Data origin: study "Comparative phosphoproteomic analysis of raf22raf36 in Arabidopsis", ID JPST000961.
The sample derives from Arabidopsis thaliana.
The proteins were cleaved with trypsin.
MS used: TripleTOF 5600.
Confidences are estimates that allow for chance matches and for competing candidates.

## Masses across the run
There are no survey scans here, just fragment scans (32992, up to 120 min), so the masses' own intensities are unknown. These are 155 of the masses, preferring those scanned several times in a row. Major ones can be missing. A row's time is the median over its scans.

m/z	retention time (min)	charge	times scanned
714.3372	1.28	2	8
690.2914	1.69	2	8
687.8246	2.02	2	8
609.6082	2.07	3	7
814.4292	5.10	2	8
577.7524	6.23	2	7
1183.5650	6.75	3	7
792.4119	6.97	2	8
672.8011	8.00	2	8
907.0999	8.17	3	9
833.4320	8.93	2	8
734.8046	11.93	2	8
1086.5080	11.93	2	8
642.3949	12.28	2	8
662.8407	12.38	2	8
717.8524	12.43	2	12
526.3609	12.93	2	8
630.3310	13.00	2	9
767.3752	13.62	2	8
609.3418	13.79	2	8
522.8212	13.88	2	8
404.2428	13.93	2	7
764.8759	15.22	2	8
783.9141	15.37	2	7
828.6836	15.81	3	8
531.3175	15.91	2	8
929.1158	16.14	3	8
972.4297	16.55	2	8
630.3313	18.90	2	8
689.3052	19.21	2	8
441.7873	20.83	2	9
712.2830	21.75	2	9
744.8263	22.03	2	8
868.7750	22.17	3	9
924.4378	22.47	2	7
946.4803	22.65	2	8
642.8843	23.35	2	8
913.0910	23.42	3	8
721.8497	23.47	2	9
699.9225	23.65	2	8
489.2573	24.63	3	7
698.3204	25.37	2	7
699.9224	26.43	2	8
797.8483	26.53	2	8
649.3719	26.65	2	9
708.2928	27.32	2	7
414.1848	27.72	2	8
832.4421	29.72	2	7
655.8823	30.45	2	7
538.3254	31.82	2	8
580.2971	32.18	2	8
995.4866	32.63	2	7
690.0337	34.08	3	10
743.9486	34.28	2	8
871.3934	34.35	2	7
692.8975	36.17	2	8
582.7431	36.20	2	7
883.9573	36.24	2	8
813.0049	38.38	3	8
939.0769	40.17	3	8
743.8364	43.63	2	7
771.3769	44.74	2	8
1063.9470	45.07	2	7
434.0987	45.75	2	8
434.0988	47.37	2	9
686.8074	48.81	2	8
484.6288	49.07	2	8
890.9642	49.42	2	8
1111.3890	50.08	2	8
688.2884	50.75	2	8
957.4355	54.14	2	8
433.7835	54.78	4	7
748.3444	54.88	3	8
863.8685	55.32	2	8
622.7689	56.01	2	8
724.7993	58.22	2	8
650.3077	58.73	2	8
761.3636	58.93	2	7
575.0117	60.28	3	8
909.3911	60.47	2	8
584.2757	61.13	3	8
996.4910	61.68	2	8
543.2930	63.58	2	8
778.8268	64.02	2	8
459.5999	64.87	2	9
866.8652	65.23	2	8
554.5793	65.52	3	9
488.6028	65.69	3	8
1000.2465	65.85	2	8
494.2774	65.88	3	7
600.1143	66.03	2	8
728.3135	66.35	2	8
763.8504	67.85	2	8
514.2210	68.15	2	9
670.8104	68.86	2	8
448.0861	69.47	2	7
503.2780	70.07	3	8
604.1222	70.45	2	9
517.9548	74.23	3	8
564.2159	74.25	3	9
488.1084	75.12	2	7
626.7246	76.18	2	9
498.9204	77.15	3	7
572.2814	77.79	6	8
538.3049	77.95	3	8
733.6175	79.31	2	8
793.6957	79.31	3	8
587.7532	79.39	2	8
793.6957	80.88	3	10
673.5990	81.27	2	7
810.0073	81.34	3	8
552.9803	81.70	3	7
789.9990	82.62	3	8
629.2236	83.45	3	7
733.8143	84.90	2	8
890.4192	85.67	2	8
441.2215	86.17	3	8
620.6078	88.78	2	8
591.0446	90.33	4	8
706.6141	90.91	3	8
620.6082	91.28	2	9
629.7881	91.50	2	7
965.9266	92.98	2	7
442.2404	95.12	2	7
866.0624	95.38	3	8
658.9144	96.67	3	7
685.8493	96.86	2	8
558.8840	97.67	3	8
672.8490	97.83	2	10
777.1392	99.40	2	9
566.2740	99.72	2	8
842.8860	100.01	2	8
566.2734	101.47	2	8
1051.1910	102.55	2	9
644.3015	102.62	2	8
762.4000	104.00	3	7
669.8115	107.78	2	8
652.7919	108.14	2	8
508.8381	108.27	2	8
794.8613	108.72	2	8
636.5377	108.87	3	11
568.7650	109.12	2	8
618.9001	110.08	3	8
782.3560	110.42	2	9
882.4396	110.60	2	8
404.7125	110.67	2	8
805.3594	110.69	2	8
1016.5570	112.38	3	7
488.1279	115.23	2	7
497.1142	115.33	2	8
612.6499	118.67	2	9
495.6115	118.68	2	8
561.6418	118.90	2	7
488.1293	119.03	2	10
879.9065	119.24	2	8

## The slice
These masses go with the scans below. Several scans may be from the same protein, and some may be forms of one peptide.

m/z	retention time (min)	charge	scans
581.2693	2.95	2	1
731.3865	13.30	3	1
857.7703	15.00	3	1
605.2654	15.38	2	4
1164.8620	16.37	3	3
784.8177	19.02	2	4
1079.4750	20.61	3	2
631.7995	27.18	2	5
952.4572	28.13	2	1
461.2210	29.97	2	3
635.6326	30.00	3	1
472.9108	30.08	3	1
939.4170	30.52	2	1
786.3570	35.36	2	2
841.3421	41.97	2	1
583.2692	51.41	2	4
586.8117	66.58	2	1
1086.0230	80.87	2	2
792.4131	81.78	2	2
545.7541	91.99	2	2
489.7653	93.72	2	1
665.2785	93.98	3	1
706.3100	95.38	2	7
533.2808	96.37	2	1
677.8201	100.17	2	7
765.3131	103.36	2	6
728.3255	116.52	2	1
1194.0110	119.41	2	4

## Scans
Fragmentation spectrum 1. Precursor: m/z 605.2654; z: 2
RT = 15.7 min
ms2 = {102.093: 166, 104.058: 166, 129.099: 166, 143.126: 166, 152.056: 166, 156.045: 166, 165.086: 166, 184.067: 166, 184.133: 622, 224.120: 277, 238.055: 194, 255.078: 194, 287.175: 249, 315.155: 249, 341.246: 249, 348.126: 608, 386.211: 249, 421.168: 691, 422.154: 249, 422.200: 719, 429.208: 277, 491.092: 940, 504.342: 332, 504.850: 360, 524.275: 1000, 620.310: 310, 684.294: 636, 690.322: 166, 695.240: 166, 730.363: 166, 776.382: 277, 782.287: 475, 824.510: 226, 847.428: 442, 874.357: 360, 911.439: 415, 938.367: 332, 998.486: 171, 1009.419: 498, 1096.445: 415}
Labelled peaks:
695.240	y5
348.126	y5(2+)
782.287	y6 +S
938.367	y8 +GV
1009.419	y9 +A
1096.445	y10 +S
684.294	y6-H3PO4
911.439	y9-H3PO4
Peptide: ISAGVSSM(+15.99)S(+79.97)FK
Reliability: fair
Other contenders: ISAGVSS(+79.97)M(+15.99)SFK [speculative]

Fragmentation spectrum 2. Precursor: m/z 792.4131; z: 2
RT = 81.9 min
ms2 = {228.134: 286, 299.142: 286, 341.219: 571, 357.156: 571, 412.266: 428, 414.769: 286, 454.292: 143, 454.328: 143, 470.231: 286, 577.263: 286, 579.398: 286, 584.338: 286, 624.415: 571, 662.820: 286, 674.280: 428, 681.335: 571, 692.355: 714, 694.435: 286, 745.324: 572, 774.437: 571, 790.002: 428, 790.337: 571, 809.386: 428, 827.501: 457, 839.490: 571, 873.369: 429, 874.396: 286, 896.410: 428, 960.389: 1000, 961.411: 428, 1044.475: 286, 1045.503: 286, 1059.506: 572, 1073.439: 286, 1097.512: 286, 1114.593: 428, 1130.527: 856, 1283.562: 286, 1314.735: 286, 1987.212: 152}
Labelled peaks:
357.156	y3 +SNH
470.231	y4 +I
674.280	y6 +GM(+15.99)
745.324	y7 +A
1059.506	y11
1130.527	y12 +A
341.219	b3 +LIN
624.415	b6 +IAV
839.490	b9 +SGA
1114.593	b12 +AGM(+15.99)
1314.735	b14 +IS
681.335	y7-CH4SO
809.386	y9-CH4SO
Peptide: LINIAVSGAAGM(+15.99)ISNH
Reliability: firm

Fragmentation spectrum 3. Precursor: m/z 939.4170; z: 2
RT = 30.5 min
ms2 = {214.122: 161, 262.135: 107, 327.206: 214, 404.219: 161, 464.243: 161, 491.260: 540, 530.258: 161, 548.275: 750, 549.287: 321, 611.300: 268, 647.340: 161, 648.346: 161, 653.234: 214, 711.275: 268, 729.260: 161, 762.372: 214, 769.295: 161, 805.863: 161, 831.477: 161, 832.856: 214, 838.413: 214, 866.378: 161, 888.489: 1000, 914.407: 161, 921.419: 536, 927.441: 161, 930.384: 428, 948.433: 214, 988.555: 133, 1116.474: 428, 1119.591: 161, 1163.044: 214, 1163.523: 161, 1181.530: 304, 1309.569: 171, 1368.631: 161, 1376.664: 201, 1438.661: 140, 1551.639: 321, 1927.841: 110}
Labelled peaks:
262.135	y2 +DK
464.243	y4 +TT
611.300	y5 +F
930.384	y8 +GM(+15.99)D
1116.474	y9 +W
1551.639	y12 +C(+57.02)QF
832.856	y13(2+) +L
214.122	b2 +NV
327.206	b3 +L
762.372	b6 +C(+57.02)QF
948.433	b7 +W
Peptide: NVLC(+57.02)QFWGM(+15.99)DFTTDK
Reliability: firm
Likely also present: DAVTHLTDAQEWAGGGSMVGALVGSTQR (3+, m/z 938.79): y4 491.260, y8 831.477, y9 888.489, b13 1438.661

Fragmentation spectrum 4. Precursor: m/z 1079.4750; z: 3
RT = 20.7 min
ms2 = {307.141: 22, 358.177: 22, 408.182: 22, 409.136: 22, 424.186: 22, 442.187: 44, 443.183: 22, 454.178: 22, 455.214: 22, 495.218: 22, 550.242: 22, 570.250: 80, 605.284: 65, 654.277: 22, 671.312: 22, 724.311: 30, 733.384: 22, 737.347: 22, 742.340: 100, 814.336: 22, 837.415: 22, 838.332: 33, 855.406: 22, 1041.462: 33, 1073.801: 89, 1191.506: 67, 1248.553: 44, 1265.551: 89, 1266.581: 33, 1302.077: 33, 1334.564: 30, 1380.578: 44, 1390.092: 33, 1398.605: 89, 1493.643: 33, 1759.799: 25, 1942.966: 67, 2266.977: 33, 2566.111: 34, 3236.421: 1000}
Labelled peaks:
307.141	y2 +C(+57.02)K
550.242	y4 +GW
1265.551	y10
1380.578	y11 +D
1493.643	y12 +L
2266.977	y18
1191.506	y19(2+) +D
2566.111	y21 +AI
442.187	b4
570.250	b5 +Q
671.312	b6 +T
742.340	b7 +A
855.406	b8 +I
424.186	b4-H2O
654.277	b6-NH3
837.415	b8-H2O
1073.801	precursor-NH3(3+)
3236.421	precursor
495.218	HELD internal
Peptide: DPTQQTAIDNFM(+15.99)VHELDGTQNEWGWC(+57.02)K
Reliability: good

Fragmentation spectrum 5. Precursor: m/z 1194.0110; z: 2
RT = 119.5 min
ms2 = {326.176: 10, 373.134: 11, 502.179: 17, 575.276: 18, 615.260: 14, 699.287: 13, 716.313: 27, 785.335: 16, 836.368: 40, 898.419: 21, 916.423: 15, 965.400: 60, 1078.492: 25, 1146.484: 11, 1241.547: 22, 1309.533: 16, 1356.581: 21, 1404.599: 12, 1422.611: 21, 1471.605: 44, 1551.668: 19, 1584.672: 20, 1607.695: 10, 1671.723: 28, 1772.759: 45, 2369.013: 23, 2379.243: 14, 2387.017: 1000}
Labelled peaks:
575.276	y5
836.368	y7 +NM(+15.99)
965.400	y8 +E
1078.492	y9 +I
1241.547	y10 +Y
1356.581	y11 +D
1471.605	y12 +D
1584.672	y13 +L
1671.723	y14 +S
1772.759	y15 +T
373.134	b3 +NEE
502.179	b4 +E
615.260	b5 +L
716.313	b6 +T
916.423	b8 +SL
1146.484	b10 +DD
1309.533	b11 +Y
1422.611	b12 +I
1551.668	b13 +E
699.287	b6-NH3
785.335	b7-H2O
898.419	b8-H2O
1404.599	b12-H2O
2387.017	precursor
Peptide: NEEELTSLDDYIENM(+15.99)GENQK
Reliability: firm

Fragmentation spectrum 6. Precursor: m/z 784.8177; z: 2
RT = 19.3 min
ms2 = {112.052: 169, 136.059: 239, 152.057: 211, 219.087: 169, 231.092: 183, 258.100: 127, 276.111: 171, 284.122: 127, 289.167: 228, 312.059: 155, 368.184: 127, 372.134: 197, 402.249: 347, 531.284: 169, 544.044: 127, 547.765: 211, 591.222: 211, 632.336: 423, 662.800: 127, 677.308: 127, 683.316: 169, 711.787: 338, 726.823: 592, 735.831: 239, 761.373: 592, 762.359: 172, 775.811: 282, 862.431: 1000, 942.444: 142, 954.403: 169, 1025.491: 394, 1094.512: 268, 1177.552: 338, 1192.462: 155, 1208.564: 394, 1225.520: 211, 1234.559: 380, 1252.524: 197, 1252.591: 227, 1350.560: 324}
Labelled peaks:
289.167	y2 +NR
402.249	y3 +L
531.284	y4 +E
632.336	y5 +T
761.373	y6 +E
862.431	y7 +T
1025.491	y8 +Y
1350.560	y11 +GTS(+79.97)
1094.512	y9-H3PO4
547.765	y9-H3PO4(2+)
1252.591	y11-H3PO4
735.831	precursor-H3PO4(2+)
775.811	precursor-H2O(2+)
Peptide: AM(+15.99)GTS(+79.97)YTETELNR
Reliability: good

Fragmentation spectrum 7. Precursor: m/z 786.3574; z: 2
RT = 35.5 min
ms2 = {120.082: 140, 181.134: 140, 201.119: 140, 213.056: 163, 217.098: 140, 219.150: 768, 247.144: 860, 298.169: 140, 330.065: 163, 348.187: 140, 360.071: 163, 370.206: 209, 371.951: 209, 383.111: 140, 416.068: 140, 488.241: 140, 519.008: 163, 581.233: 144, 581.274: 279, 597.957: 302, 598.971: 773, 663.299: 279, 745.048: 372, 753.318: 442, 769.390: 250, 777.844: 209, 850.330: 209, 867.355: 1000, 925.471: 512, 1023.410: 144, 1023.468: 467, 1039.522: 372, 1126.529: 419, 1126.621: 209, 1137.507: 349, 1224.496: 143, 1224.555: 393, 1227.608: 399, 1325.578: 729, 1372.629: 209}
Labelled peaks:
581.274	y5
753.318	y7 +GD
867.355	y8 +N
1023.468	y10 +GV
1137.507	y11 +N
1325.578	y13 +TS
663.299	y13(2+)
247.144	b2 +FV
348.187	b3 +T
370.206	y4-H3PO4
769.390	y8-H3PO4
850.330	y8-NH3
925.471	y10-H3PO4
1039.522	y11-H3PO4
1126.529	y12-H3PO4
1227.608	y13-H3PO4
219.150	a2
777.844	precursor-NH3(2+)
120.082	imm F
Peptide: FVTSNGVNGDLGS(+79.97)PK
Reliability: firm

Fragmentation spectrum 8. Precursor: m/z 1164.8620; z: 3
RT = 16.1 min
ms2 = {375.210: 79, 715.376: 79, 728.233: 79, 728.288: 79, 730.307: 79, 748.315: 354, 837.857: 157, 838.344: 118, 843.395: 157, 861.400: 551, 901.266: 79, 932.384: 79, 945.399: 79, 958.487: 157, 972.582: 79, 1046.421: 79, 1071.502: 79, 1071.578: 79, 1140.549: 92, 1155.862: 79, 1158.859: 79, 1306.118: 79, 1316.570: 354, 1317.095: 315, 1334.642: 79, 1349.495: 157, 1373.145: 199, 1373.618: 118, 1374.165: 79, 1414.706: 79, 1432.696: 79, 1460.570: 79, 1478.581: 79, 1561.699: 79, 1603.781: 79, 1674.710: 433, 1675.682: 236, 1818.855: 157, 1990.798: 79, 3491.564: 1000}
Labelled peaks:
728.288	y6
932.384	y8 +GF
1046.421	y9 +N
1478.581	y13
1674.710	y15 +PV
837.857	y15(2+)
945.399	y17(2+) +SQ
1990.798	y18 +T
1316.570	y25(2+)
1373.145	y26(2+) +L
748.315	b7
861.400	b8 +L
1603.781	b16
1818.855	b18 +SQ
1460.570	y13-H2O
730.307	b7-H2O
843.395	b8-H2O
1140.549	b11-H2O
1158.859	precursor-H2O(3+)
Peptide: AM(+15.99)AEETVLPSLSSVATSQPVESSENGFTSES(+79.97)PK
Reliability: fair
Other contenders: AM(+15.99)AEETVLPSLSSVATSQPVESSENGFTS(+79.97)ESPK [speculative]; AM(+15.99)AEETVLPSLSSVATSQPVESSENGFT(+79.97)SESPK [speculative]

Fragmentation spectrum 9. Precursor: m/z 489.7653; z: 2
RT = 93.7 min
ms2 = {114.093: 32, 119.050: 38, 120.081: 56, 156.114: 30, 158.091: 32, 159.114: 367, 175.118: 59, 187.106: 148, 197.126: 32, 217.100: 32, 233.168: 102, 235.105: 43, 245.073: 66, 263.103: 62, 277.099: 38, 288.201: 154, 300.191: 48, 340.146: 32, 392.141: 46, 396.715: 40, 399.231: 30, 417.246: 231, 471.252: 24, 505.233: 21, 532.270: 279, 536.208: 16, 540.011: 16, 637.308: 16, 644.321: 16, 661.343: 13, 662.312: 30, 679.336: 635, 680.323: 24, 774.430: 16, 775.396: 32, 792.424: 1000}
Labelled peaks:
175.118	y1 +R
288.201	y2 +L
417.246	y3 +E
532.270	y4 +D
679.336	y5 +F
792.424	y6 +L
396.715	y6(2+)
187.106	b2 +SV
300.191	b3 +L
158.091	y1-NH3
399.231	y3-H2O
662.312	y5-NH3
775.396	y6-NH3
159.114	a2
235.105	FD-CO internal
263.103	FD internal
392.141	FDE internal
120.081	imm F
Peptide: SVLFDELR
Reliability: firm

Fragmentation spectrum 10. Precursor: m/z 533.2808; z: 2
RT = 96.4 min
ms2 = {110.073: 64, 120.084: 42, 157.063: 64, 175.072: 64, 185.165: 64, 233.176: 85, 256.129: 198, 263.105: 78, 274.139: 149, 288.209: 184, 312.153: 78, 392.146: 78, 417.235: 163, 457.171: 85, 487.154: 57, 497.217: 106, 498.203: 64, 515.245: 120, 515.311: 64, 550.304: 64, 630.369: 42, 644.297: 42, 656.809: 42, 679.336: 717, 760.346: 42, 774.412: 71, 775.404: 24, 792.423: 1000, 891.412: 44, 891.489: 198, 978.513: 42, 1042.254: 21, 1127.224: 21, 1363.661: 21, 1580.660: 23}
Compared with scan 9, this peptide measures about 87.03 Da heavier. Recurring here: that scan's y2, y5 and y6. Shifted by that mass: that scan's b2 to 274.139 (b3 here).
Labelled peaks:
288.209	y2 +LR
679.336	y5 +FDE
792.423	y6 +L
891.489	y7 +V
978.513	y8 +S
175.072	b2 +SS
274.139	b3 +V
515.245	y4-NH3
774.412	y6-H2O
775.404	y6-NH3
157.063	b2-H2O
256.129	b3-H2O
760.346	b7-H2O
392.146	FDE internal
120.084	imm F
Peptide: SSVLFDELR
Reliability: firm

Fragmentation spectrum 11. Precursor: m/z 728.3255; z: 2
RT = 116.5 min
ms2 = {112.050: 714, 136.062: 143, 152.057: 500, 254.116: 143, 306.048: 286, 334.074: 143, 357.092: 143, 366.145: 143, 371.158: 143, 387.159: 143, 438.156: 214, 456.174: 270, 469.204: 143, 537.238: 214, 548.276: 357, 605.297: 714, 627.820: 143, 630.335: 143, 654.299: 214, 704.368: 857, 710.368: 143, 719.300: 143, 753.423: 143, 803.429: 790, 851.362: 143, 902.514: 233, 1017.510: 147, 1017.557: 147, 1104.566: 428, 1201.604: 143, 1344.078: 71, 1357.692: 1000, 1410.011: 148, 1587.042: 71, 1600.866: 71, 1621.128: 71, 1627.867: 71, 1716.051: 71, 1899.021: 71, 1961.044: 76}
Labelled peaks:
548.276	y5
605.297	y6 +G
704.368	y7 +V
803.429	y8 +V
902.514	y9 +V
1104.566	y11 +SD
851.362	b8
254.116	b3-H3PO4
334.074	b3-H2O
456.174	b5-H3PO4
654.299	b7-H3PO4
Peptide: S(+79.97)PSSDVVVGQSTGR
Reliability: good

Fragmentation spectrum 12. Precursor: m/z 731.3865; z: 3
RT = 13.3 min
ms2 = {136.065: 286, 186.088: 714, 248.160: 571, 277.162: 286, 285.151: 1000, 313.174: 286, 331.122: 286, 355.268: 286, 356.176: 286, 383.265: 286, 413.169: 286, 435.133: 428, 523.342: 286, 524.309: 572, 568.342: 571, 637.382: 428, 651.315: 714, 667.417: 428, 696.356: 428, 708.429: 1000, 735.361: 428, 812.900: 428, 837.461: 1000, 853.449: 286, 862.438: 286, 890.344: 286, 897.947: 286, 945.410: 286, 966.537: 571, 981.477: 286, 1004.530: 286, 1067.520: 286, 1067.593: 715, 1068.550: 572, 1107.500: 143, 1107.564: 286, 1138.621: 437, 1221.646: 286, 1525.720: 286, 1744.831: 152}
Labelled peaks:
248.160	y2 +TK
524.309	y4 +YL
637.382	y5 +L
708.429	y6 +A
837.461	y7 +E
1138.621	y10 +ATE
1525.720	y15
812.900	y16(2+) +V
862.438	y17(2+) +V
897.947	y18(2+) +A
186.088	b2 +GQ
285.151	b3 +V
568.342	b6 +LAV
667.417	b7 +V
1221.646	y11-H2O
853.449	y17-H2O(2+)
1107.564	b13-H2O
331.122	GGDT internal
383.265	VLAV internal
Peptide: GQVLAVVGGGDTATEEALYLTK
Reliability: firm

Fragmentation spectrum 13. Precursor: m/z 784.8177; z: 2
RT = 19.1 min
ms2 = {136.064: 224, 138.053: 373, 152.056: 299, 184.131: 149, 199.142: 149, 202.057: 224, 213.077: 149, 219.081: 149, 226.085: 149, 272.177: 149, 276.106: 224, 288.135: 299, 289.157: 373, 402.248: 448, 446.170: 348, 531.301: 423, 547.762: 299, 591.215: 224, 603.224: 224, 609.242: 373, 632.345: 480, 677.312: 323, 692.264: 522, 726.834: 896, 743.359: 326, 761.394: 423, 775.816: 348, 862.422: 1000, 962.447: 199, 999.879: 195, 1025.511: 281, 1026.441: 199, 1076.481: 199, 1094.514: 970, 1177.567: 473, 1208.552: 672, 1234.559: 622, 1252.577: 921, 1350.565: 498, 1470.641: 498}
Same precursor as scan 6 and at about the same time. Shared peaks include that scan's y3, y5, y7, y8 and y11.
Labelled peaks:
289.157	y2 +NR
402.248	y3 +L
531.301	y4 +E
632.345	y5 +T
761.394	y6 +E
862.422	y7 +T
1025.511	y8 +Y
1350.565	y11 +GTS(+79.97)
219.081	b2 +AM(+15.99)
276.106	b3 +G
743.359	y6-H2O
1094.514	y9-H3PO4
547.762	y9-H3PO4(2+)
1252.577	y11-H3PO4
446.170	b5-H3PO4
609.242	b6-H3PO4
775.816	precursor-H2O(2+)
Peptide: AM(+15.99)GTS(+79.97)YTETELNR
Reliability: firm

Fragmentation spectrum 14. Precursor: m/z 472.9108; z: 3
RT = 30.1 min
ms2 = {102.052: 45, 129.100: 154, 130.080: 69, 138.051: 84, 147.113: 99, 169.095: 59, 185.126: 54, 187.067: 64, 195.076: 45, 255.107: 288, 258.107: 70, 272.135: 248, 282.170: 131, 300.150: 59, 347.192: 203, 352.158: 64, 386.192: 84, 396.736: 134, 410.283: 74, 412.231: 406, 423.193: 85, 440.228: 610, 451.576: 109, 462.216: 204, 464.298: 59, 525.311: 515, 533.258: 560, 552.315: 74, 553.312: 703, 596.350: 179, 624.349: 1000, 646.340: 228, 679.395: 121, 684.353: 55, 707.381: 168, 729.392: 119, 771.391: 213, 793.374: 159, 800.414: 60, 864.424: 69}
Labelled peaks:
147.113	y1 +K
347.192	y3 +AE
462.216	y4 +D
533.258	y5 +A
646.340	y6 +I
793.374	y7 +M(+15.99)
864.424	y8 +A
272.135	b2 +DR
440.228	b4 +PA
553.312	b5 +I
624.349	b6 +A
771.391	b7 +M(+15.99)
386.192	b7(2+)
800.414	y8-CH4SO
255.107	b2-NH3
352.158	b3-NH3
423.193	b4-NH3
707.381	b7-CH4SO
412.231	a4
596.350	a6
451.576	precursor-CH4SO(3+)
258.107	ADA internal
Peptide: DRPAIAM(+15.99)IADAEK
Reliability: firm

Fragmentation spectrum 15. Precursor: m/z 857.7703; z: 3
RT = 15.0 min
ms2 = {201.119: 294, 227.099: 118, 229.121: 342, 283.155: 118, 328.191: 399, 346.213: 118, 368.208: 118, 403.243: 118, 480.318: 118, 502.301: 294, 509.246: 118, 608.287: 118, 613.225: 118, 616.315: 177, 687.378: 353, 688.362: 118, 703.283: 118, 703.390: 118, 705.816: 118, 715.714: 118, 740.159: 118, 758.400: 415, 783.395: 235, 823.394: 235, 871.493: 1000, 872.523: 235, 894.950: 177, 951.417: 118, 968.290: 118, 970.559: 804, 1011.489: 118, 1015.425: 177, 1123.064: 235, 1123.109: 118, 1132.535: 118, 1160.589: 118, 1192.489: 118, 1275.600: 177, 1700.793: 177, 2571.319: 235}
Labelled peaks:
346.213	y3 +QAK
502.301	y5 +VG
687.378	y7 +AN
871.493	y9 +IA
970.559	y10 +V
894.950	y18(2+)
229.121	b2 +DI
328.191	b3 +V
783.395	b8
1700.793	b17
1123.109	y24-H3PO4(2+)
201.119	a2
2571.319	precursor
480.318	PAVVI internal
Peptide: DIVPETGAPVSTS(+79.97)PAVVIAANVGQAK
Reliability: fair
Other contenders: DIVPETGAPVS(+79.97)TSPAVVIAANVGQAK [speculative]; DIVPETGAPVST(+79.97)SPAVVIAANVGQAK [speculative]

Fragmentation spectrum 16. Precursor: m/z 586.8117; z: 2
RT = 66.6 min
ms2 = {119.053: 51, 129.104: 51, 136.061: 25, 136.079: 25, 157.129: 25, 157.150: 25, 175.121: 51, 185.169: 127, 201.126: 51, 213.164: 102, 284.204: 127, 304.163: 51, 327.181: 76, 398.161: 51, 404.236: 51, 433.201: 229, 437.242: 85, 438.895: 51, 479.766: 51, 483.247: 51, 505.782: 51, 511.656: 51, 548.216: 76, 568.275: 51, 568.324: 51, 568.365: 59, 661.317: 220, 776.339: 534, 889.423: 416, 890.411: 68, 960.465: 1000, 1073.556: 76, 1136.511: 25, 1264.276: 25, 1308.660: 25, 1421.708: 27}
Labelled peaks:
175.121	y1 +R
304.163	y2 +E
433.201	y3 +E
661.317	y5 +ID
776.339	y6 +D
889.423	y7 +I
960.465	y8 +A
1073.556	y9 +L
Peptide: VLAIDIDEER
Reliability: firm

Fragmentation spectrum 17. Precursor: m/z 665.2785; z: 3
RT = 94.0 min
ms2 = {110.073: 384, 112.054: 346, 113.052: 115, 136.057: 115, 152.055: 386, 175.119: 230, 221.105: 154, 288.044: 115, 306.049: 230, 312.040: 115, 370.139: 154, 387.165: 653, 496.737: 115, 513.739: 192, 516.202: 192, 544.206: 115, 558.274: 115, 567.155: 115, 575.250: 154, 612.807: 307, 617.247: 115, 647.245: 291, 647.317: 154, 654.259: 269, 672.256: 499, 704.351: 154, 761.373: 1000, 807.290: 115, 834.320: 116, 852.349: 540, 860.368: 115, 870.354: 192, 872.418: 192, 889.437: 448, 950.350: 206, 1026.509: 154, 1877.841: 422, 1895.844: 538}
Labelled peaks:
175.119	y1 +R
704.351	y6
761.373	y7 +G
889.437	y8 +Q
1026.509	y9 +H
612.807	y11(2+) +PT
387.165	b3 +RDD
516.202	b4 +E
872.418	y8-NH3
647.317	y12-H3PO4(2+)
370.139	b3-NH3
672.256	b6-H3PO4
870.354	b8-H3PO4
544.206	b9-H2O(2+)
110.073	imm H
Peptide: RDDESS(+79.97)PTHQGSELAER
Reliability: good

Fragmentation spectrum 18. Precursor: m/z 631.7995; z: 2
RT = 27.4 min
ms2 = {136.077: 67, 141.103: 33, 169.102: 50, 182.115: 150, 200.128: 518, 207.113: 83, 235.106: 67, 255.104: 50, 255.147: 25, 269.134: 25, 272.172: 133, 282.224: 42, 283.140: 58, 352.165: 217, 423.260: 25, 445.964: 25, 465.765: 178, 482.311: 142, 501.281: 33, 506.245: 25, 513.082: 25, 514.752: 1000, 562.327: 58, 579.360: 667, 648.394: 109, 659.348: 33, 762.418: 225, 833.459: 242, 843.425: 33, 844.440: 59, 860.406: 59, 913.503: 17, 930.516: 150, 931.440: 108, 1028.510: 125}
Labelled peaks:
272.172	y2 +PR
482.311	y4 +PL
579.360	y5 +P
860.406	y7 +NS(+79.97)
931.440	y8 +A
514.752	y9(2+) +P
235.106	b2 +YA
255.147	y2-NH3
762.418	y7-H3PO4
833.459	y8-H3PO4
930.516	y9-H3PO4
465.765	y9-H3PO4(2+)
506.245	y9-NH3(2+)
501.281	y10-H3PO4(2+)
207.113	a2
283.140	PAN internal
136.077	imm Y
Peptide: YAPANS(+79.97)PPLPR
Reliability: firm

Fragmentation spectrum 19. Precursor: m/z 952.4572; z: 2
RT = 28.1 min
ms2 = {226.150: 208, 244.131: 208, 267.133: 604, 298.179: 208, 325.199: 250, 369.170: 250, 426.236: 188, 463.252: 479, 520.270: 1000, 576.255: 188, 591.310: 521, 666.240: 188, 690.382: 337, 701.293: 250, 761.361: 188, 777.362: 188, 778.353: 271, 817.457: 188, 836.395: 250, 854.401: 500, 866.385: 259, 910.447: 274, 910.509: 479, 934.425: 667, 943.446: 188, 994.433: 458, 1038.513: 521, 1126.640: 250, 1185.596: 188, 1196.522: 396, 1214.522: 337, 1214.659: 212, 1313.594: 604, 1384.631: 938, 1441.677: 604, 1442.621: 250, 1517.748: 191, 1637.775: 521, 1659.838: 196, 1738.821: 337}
Labelled peaks:
267.133	y2 +TF
463.252	y4 +PV
520.270	y5 +G
591.310	y6 +A
690.382	y7 +V
1038.513	y11
1185.596	y12 +F
1517.748	y16
866.385	b9
994.433	b11 +GA
1214.522	b13 +GY
1313.594	b14 +V
1384.631	b15 +A
1441.677	b16 +G
1637.775	b18 +PV
1738.821	b19 +T
369.170	b4-H2O
1196.522	b13-H2O
943.446	precursor-H2O(2+)
Peptide: AVSEASSSFGAGYVAGPVTF
Reliability: firm

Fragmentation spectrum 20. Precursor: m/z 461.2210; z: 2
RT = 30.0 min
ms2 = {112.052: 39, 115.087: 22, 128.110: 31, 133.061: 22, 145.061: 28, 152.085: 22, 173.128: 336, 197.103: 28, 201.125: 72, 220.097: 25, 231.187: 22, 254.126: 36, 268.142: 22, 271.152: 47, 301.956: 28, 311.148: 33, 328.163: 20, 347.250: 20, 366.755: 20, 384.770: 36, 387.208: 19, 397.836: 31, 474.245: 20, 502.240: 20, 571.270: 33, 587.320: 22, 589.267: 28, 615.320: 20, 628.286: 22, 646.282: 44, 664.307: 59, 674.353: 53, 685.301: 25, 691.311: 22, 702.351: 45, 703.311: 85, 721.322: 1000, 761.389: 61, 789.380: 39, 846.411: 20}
Labelled peaks: no assignments
Peptide: unknown

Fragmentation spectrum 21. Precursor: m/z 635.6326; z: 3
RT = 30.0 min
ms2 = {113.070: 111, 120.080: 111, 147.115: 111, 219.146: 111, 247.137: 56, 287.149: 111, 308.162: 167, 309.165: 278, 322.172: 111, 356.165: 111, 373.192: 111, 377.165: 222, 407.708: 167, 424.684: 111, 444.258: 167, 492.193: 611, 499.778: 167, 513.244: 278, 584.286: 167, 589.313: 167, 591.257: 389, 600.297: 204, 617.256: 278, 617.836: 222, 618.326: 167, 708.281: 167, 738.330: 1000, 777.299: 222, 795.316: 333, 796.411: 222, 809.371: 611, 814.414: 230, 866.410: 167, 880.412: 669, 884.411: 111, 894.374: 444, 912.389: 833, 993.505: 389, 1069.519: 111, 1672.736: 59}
Labelled peaks:
147.115	y1 +K
377.165	y3 +DD
492.193	y4 +D
591.257	y5 +V
738.330	y6 +F
809.371	y7 +A
880.412	y8 +A
993.505	y9 +L
912.389	b8
513.244	b9(2+) +L
584.286	b11(2+) +AA
287.149	b2-NH3
373.192	b3-H3PO4
708.281	b6-H2O
795.316	b7-H2O
814.414	b8-H3PO4
894.374	b8-H2O
407.708	b8-H3PO4(2+)
499.778	b10-H3PO4(2+)
120.080	imm F
Peptide: FRS(+79.97)APSSVLAAFVDDDK
Reliability: fair
Other contenders: FRSAPS(+79.97)SVLAAFVDDDK [speculative]

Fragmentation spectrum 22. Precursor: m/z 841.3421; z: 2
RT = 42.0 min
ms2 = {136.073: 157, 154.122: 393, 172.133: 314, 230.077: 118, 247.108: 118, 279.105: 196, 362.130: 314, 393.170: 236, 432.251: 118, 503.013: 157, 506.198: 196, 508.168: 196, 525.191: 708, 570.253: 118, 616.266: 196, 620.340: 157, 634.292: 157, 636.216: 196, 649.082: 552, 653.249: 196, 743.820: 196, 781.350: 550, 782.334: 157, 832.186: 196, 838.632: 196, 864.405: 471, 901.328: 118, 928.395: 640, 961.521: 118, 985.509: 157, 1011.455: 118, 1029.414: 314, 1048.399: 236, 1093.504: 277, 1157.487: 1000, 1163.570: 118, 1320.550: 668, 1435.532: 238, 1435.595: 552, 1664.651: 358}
Labelled peaks:
362.130	y3 +DNN
525.191	y4 +Y
653.249	y5 +Q
901.328	y7 +M(+15.99)T
1048.399	y8 +F
781.350	b6
928.395	b7 +M(+15.99)
1157.487	b9 +TQ
1320.550	b10 +Y
1435.595	b11 +D
230.077	y2-NH3
508.168	y4-NH3
636.216	y5-NH3
616.266	b5-H2O
136.073	imm Y
Peptide: KFNDEFM(+15.99)TQYDNN
Reliability: firm

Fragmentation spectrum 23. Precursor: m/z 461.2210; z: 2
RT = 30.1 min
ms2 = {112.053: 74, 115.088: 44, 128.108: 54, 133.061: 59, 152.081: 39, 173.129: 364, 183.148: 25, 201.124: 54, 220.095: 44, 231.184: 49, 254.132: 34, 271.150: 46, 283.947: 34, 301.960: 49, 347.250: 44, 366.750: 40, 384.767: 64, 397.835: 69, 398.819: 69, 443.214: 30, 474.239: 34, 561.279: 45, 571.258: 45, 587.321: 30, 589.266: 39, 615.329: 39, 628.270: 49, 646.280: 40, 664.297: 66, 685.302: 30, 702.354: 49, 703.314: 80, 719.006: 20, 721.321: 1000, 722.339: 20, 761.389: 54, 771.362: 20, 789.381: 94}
Labelled peaks: no assignments
Peptide: none found

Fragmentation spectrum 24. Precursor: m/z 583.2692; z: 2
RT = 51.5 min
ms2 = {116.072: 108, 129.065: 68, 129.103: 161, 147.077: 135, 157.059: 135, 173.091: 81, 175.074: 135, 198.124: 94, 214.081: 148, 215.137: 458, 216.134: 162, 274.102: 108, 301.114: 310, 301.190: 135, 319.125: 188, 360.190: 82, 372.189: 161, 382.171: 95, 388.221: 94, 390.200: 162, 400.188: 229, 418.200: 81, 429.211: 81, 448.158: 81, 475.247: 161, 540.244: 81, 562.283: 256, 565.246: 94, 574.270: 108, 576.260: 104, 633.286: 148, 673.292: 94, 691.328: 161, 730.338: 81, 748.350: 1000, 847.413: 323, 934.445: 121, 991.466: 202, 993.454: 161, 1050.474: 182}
Labelled peaks: no assignments
Peptide: unassigned

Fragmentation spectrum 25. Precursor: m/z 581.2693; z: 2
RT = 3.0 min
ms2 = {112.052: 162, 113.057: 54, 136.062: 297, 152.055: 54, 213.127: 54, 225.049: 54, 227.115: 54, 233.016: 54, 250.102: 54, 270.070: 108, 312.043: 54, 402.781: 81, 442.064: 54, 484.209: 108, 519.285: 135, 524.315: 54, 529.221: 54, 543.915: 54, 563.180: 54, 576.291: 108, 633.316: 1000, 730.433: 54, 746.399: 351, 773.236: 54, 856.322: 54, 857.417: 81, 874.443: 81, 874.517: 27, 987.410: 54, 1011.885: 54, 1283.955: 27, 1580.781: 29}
Labelled peaks:
576.291	y5
633.316	y6 +G
746.399	y7 +L
874.443	y8 +Q
529.221	b5
987.410	b10
857.417	y8-NH3
270.070	b3-H2O
856.322	b9-H2O
Peptide: DGDQLGGC(+57.02)AIR
Reliability: firm

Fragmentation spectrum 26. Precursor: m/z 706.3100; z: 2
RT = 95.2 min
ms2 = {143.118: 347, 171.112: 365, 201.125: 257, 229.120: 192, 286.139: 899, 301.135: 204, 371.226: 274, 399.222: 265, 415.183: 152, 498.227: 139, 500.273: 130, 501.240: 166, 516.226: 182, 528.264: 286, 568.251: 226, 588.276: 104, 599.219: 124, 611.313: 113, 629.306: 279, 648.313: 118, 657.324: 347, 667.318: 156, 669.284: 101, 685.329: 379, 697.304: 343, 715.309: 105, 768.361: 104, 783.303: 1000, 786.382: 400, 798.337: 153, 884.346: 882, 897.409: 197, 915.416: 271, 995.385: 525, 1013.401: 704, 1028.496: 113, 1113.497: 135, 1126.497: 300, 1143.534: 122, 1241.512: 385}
Labelled peaks:
599.219	y4
783.303	y6 +PS
884.346	y7 +T
1013.401	y8 +E
1241.512	y10 +DI
171.112	b2 +GL
286.139	b3 +D
399.222	b4 +I
528.264	b5 +E
629.306	b6 +T
201.125	y2-H3PO4
501.240	y4-H3PO4
588.276	y5-H3PO4
685.329	y6-H3PO4
786.382	y7-H3PO4
915.416	y8-H3PO4
995.385	y8-H2O
1028.496	y9-H3PO4
1143.534	y10-H3PO4
143.118	a2
371.226	a4
500.273	a5
657.324	precursor-H3PO4(2+)
697.304	precursor-H2O(2+)
415.183	ETPS internal
Peptide: GLDIETPSHYT(+79.97)V
Reliability: good

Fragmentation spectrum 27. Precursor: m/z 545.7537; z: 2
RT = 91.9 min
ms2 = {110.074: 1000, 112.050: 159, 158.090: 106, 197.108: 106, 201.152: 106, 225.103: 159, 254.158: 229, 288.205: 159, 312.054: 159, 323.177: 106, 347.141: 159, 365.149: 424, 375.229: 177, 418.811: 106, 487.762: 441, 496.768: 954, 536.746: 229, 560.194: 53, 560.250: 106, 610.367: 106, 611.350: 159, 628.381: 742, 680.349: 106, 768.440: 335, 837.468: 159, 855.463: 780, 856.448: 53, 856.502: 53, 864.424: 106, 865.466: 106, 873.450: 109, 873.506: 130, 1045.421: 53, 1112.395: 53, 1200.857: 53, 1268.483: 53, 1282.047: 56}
Labelled peaks:
288.205	y2 +IR
375.229	y3 +S
628.381	y6 +PGV
560.194	b5
158.090	y1-NH3
610.367	y6-H2O
611.350	y6-NH3
768.440	y8-H3PO4
855.463	y9-H3PO4
496.768	precursor-H3PO4(2+)
536.746	precursor-H2O(2+)
110.074	imm H
Peptide: HSAS(+79.97)PGVSIR
Reliability: firm

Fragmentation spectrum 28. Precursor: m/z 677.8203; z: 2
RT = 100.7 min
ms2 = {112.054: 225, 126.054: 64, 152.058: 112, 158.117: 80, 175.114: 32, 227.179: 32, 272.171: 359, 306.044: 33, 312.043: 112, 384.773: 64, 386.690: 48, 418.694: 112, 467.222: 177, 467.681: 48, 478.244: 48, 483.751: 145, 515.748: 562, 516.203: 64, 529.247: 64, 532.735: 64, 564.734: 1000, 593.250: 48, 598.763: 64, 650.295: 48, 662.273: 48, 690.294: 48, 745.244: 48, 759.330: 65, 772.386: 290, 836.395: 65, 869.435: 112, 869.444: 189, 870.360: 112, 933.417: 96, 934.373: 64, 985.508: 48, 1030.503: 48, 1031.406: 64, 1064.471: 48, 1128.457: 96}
Labelled peaks:
272.171	y2 +PR
934.373	y7
467.681	y7(2+)
1031.406	y8 +P
516.203	y8(2+)
1128.457	y9 +P
564.734	y9(2+)
227.179	b2 +LL
478.244	y4-H3PO4
836.395	y7-H3PO4
870.360	y7-CH4SO
418.694	y7-H3PO4(2+)
933.417	y8-H3PO4
467.222	y8-H3PO4(2+)
1030.503	y9-H3PO4
515.748	y9-H3PO4(2+)
532.735	y9-CH4SO(2+)
593.250	PPM(+15.99)NH internal
690.294	PPPM(+15.99)NH internal
Peptide: LLPPPM(+15.99)NHS(+79.97)PR
Reliability: good

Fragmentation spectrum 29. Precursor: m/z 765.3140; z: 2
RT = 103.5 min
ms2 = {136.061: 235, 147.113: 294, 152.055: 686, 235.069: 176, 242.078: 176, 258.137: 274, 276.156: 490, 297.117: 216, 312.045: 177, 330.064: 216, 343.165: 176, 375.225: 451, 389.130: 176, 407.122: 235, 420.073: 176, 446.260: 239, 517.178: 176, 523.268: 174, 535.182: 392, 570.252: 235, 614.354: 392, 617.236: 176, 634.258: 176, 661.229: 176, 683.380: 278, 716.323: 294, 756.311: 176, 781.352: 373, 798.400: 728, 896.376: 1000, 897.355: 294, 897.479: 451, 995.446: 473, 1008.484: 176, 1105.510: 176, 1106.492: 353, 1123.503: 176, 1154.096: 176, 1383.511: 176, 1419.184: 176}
Labelled peaks:
147.113	y1 +K
276.156	y2 +E
375.225	y3 +V
446.260	y4 +A
614.354	y6 +PA
781.352	y7 +S(+79.97)
896.376	y8 +D
995.446	y9 +V
1123.503	y10 +Q
407.122	b4
535.182	b5 +Q
634.258	b6 +V
1383.511	b13
683.380	y7-H3PO4
798.400	y8-H3PO4
897.479	y9-H3PO4
1105.510	y10-H2O
1106.492	y10-NH3
242.078	b3-H2O
517.178	b5-H2O
570.252	b6-CH4SO
716.323	precursor-H3PO4(2+)
756.311	precursor-H2O(2+)
Peptide: GDSM(+15.99)QVDS(+79.97)PAAVEK
Reliability: firm

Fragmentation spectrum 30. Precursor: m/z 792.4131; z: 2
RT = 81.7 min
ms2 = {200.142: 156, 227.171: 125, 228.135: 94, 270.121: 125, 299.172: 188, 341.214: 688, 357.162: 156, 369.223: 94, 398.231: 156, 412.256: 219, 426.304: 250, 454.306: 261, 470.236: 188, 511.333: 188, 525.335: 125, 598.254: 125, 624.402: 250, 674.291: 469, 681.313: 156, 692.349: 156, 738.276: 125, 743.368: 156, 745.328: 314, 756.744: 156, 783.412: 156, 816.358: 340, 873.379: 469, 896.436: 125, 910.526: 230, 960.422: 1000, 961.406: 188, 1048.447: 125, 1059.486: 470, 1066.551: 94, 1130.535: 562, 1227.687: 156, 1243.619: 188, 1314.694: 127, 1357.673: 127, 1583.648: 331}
Same precursor as scan 2 and at about the same time. The peaks in common include that scan's b3, b6, y4, y6, y7, y11 and y12.
Labelled peaks:
270.121	y2 +NH
470.236	y4 +IS
674.291	y6 +GM(+15.99)
745.328	y7 +A
816.358	y8 +A
873.379	y9 +G
960.422	y10 +S
1059.486	y11 +V
1130.535	y12 +A
1243.619	y13 +I
1357.673	y14 +N
341.214	b3 +LIN
454.306	b4 +I
525.335	b5 +A
624.402	b6 +V
910.526	b10
1227.687	b13 +GM(+15.99)I
1314.694	b14 +S
426.304	a4
783.412	precursor-H2O(2+)
228.135	IN internal
299.172	NIA internal
412.256	INIA internal
Peptide: LINIAVSGAAGM(+15.99)ISNH
Reliability: firm

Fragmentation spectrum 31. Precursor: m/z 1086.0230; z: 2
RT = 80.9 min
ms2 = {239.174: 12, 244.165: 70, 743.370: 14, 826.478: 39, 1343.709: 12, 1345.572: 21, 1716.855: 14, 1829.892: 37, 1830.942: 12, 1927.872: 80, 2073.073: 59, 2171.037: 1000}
Labelled peaks:
244.165	y2 +PK
1345.572	y12
826.478	b8
1927.872	b18
1829.892	b18-H3PO4
2171.037	precursor
Peptide: GRLELSAVPSSYS(+79.97)SGQLDPK
Reliability: speculative
Other contenders: GRLELSAVPSS(+79.97)YSSGQLDPK [speculative]; GRLELSAVPSSYSS(+79.97)GQLDPK [speculative]; GRLELSAVPS(+79.97)SYSSGQLDPK [speculative]

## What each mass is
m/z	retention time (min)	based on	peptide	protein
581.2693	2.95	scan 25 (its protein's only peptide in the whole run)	DGDQLGGC(+57.02)AIR	F20D10.340 (rests on one peptide)
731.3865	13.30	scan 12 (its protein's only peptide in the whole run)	GQVLAVVGGGDTATEEALYLTK	NTRC (rests on one peptide)
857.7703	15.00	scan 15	DIVPETGAPVSTS(+79.97)PAVVIAANVGQAK (site uncertain)	PRP4KA
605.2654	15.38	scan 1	ISAGVSSM(+15.99)S(+79.97)FK (site uncertain)	TOL1
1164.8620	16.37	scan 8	AM(+15.99)AEETVLPSLSSVATSQPVESSENGFTSES(+79.97)PK (site uncertain)	AGD9
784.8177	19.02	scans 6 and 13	AM(+15.99)GTS(+79.97)YTETELNR	CML27
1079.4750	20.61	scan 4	DPTQQTAIDNFM(+15.99)VHELDGTQNEWGWC(+57.02)K	ENO2
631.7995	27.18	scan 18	YAPANS(+79.97)PPLPR	RNA-binding protein-like protein (F4JM55)
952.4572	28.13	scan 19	AVSEASSSFGAGYVAGPVTF	PCAP1
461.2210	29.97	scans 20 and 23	no label	-
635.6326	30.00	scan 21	FRS(+79.97)APSSVLAAFVDDDK (site uncertain)	BHLH130
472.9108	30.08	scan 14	DRPAIAM(+15.99)IADAEK	CYSC1
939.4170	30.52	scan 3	NVLC(+57.02)QFWGM(+15.99)DFTTDK	RPS3AA
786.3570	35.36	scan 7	FVTSNGVNGDLGS(+79.97)PK	BHLH130
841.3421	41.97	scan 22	KFNDEFM(+15.99)TQYDNN	GGAT1
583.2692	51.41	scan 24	no label	-
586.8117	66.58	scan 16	VLAIDIDEER	GLYK
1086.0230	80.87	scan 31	GRLELSAVPSSYS(+79.97)SGQLDPK (only a guess)	glucose-6-phosphate 1-epimerase (A0A178UC08), if the peptide is right
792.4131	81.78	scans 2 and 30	LINIAVSGAAGM(+15.99)ISNH	At5g58330
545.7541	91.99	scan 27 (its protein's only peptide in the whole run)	HSAS(+79.97)PGVSIR	FGT1 (rests on one peptide)
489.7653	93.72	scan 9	SVLFDELR	CYSC1
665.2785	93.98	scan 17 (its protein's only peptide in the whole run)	RDDESS(+79.97)PTHQGSELAER	non-specific serine/threonine protein kinase (A0A178VVL1) (rests on one peptide)
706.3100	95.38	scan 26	GLDIETPSHYT(+79.97)V	AHA2
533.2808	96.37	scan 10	SSVLFDELR	CYSC1
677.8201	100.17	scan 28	LLPPPM(+15.99)NHS(+79.97)PR	RNA-binding protein-like protein (F4JM55)
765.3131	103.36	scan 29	GDSM(+15.99)QVDS(+79.97)PAAVEK	RPN2A
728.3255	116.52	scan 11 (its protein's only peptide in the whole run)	S(+79.97)PSSDVVVGQSTGR	hypothetical protein (A0A7G2EPM8) (rests on one peptide)
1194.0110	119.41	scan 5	NEEELTSLDDYIENM(+15.99)GENQK	HSP90-5

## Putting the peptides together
- Scans 7 and 21: 2 peptides of Transcription factor bHLH130 (BHLH130, Q66GR3). These scans cover residues 20-36 and 48-62 of its 359 residues.
- Scans 9, 10 and 14: 3 peptides of Bifunctional L-3-cyanoalanine synthase/cysteine synthase C1, mitochondrial (CYSC1, Q9S757). These scans cover residues 91-103 and 348-356 of its 368 residues.
- Scans 18 and 28: 2 peptides of RNA-binding protein-like protein (At4g28990, F4JM55). These scans cover residues 232-253 of its 395 residues.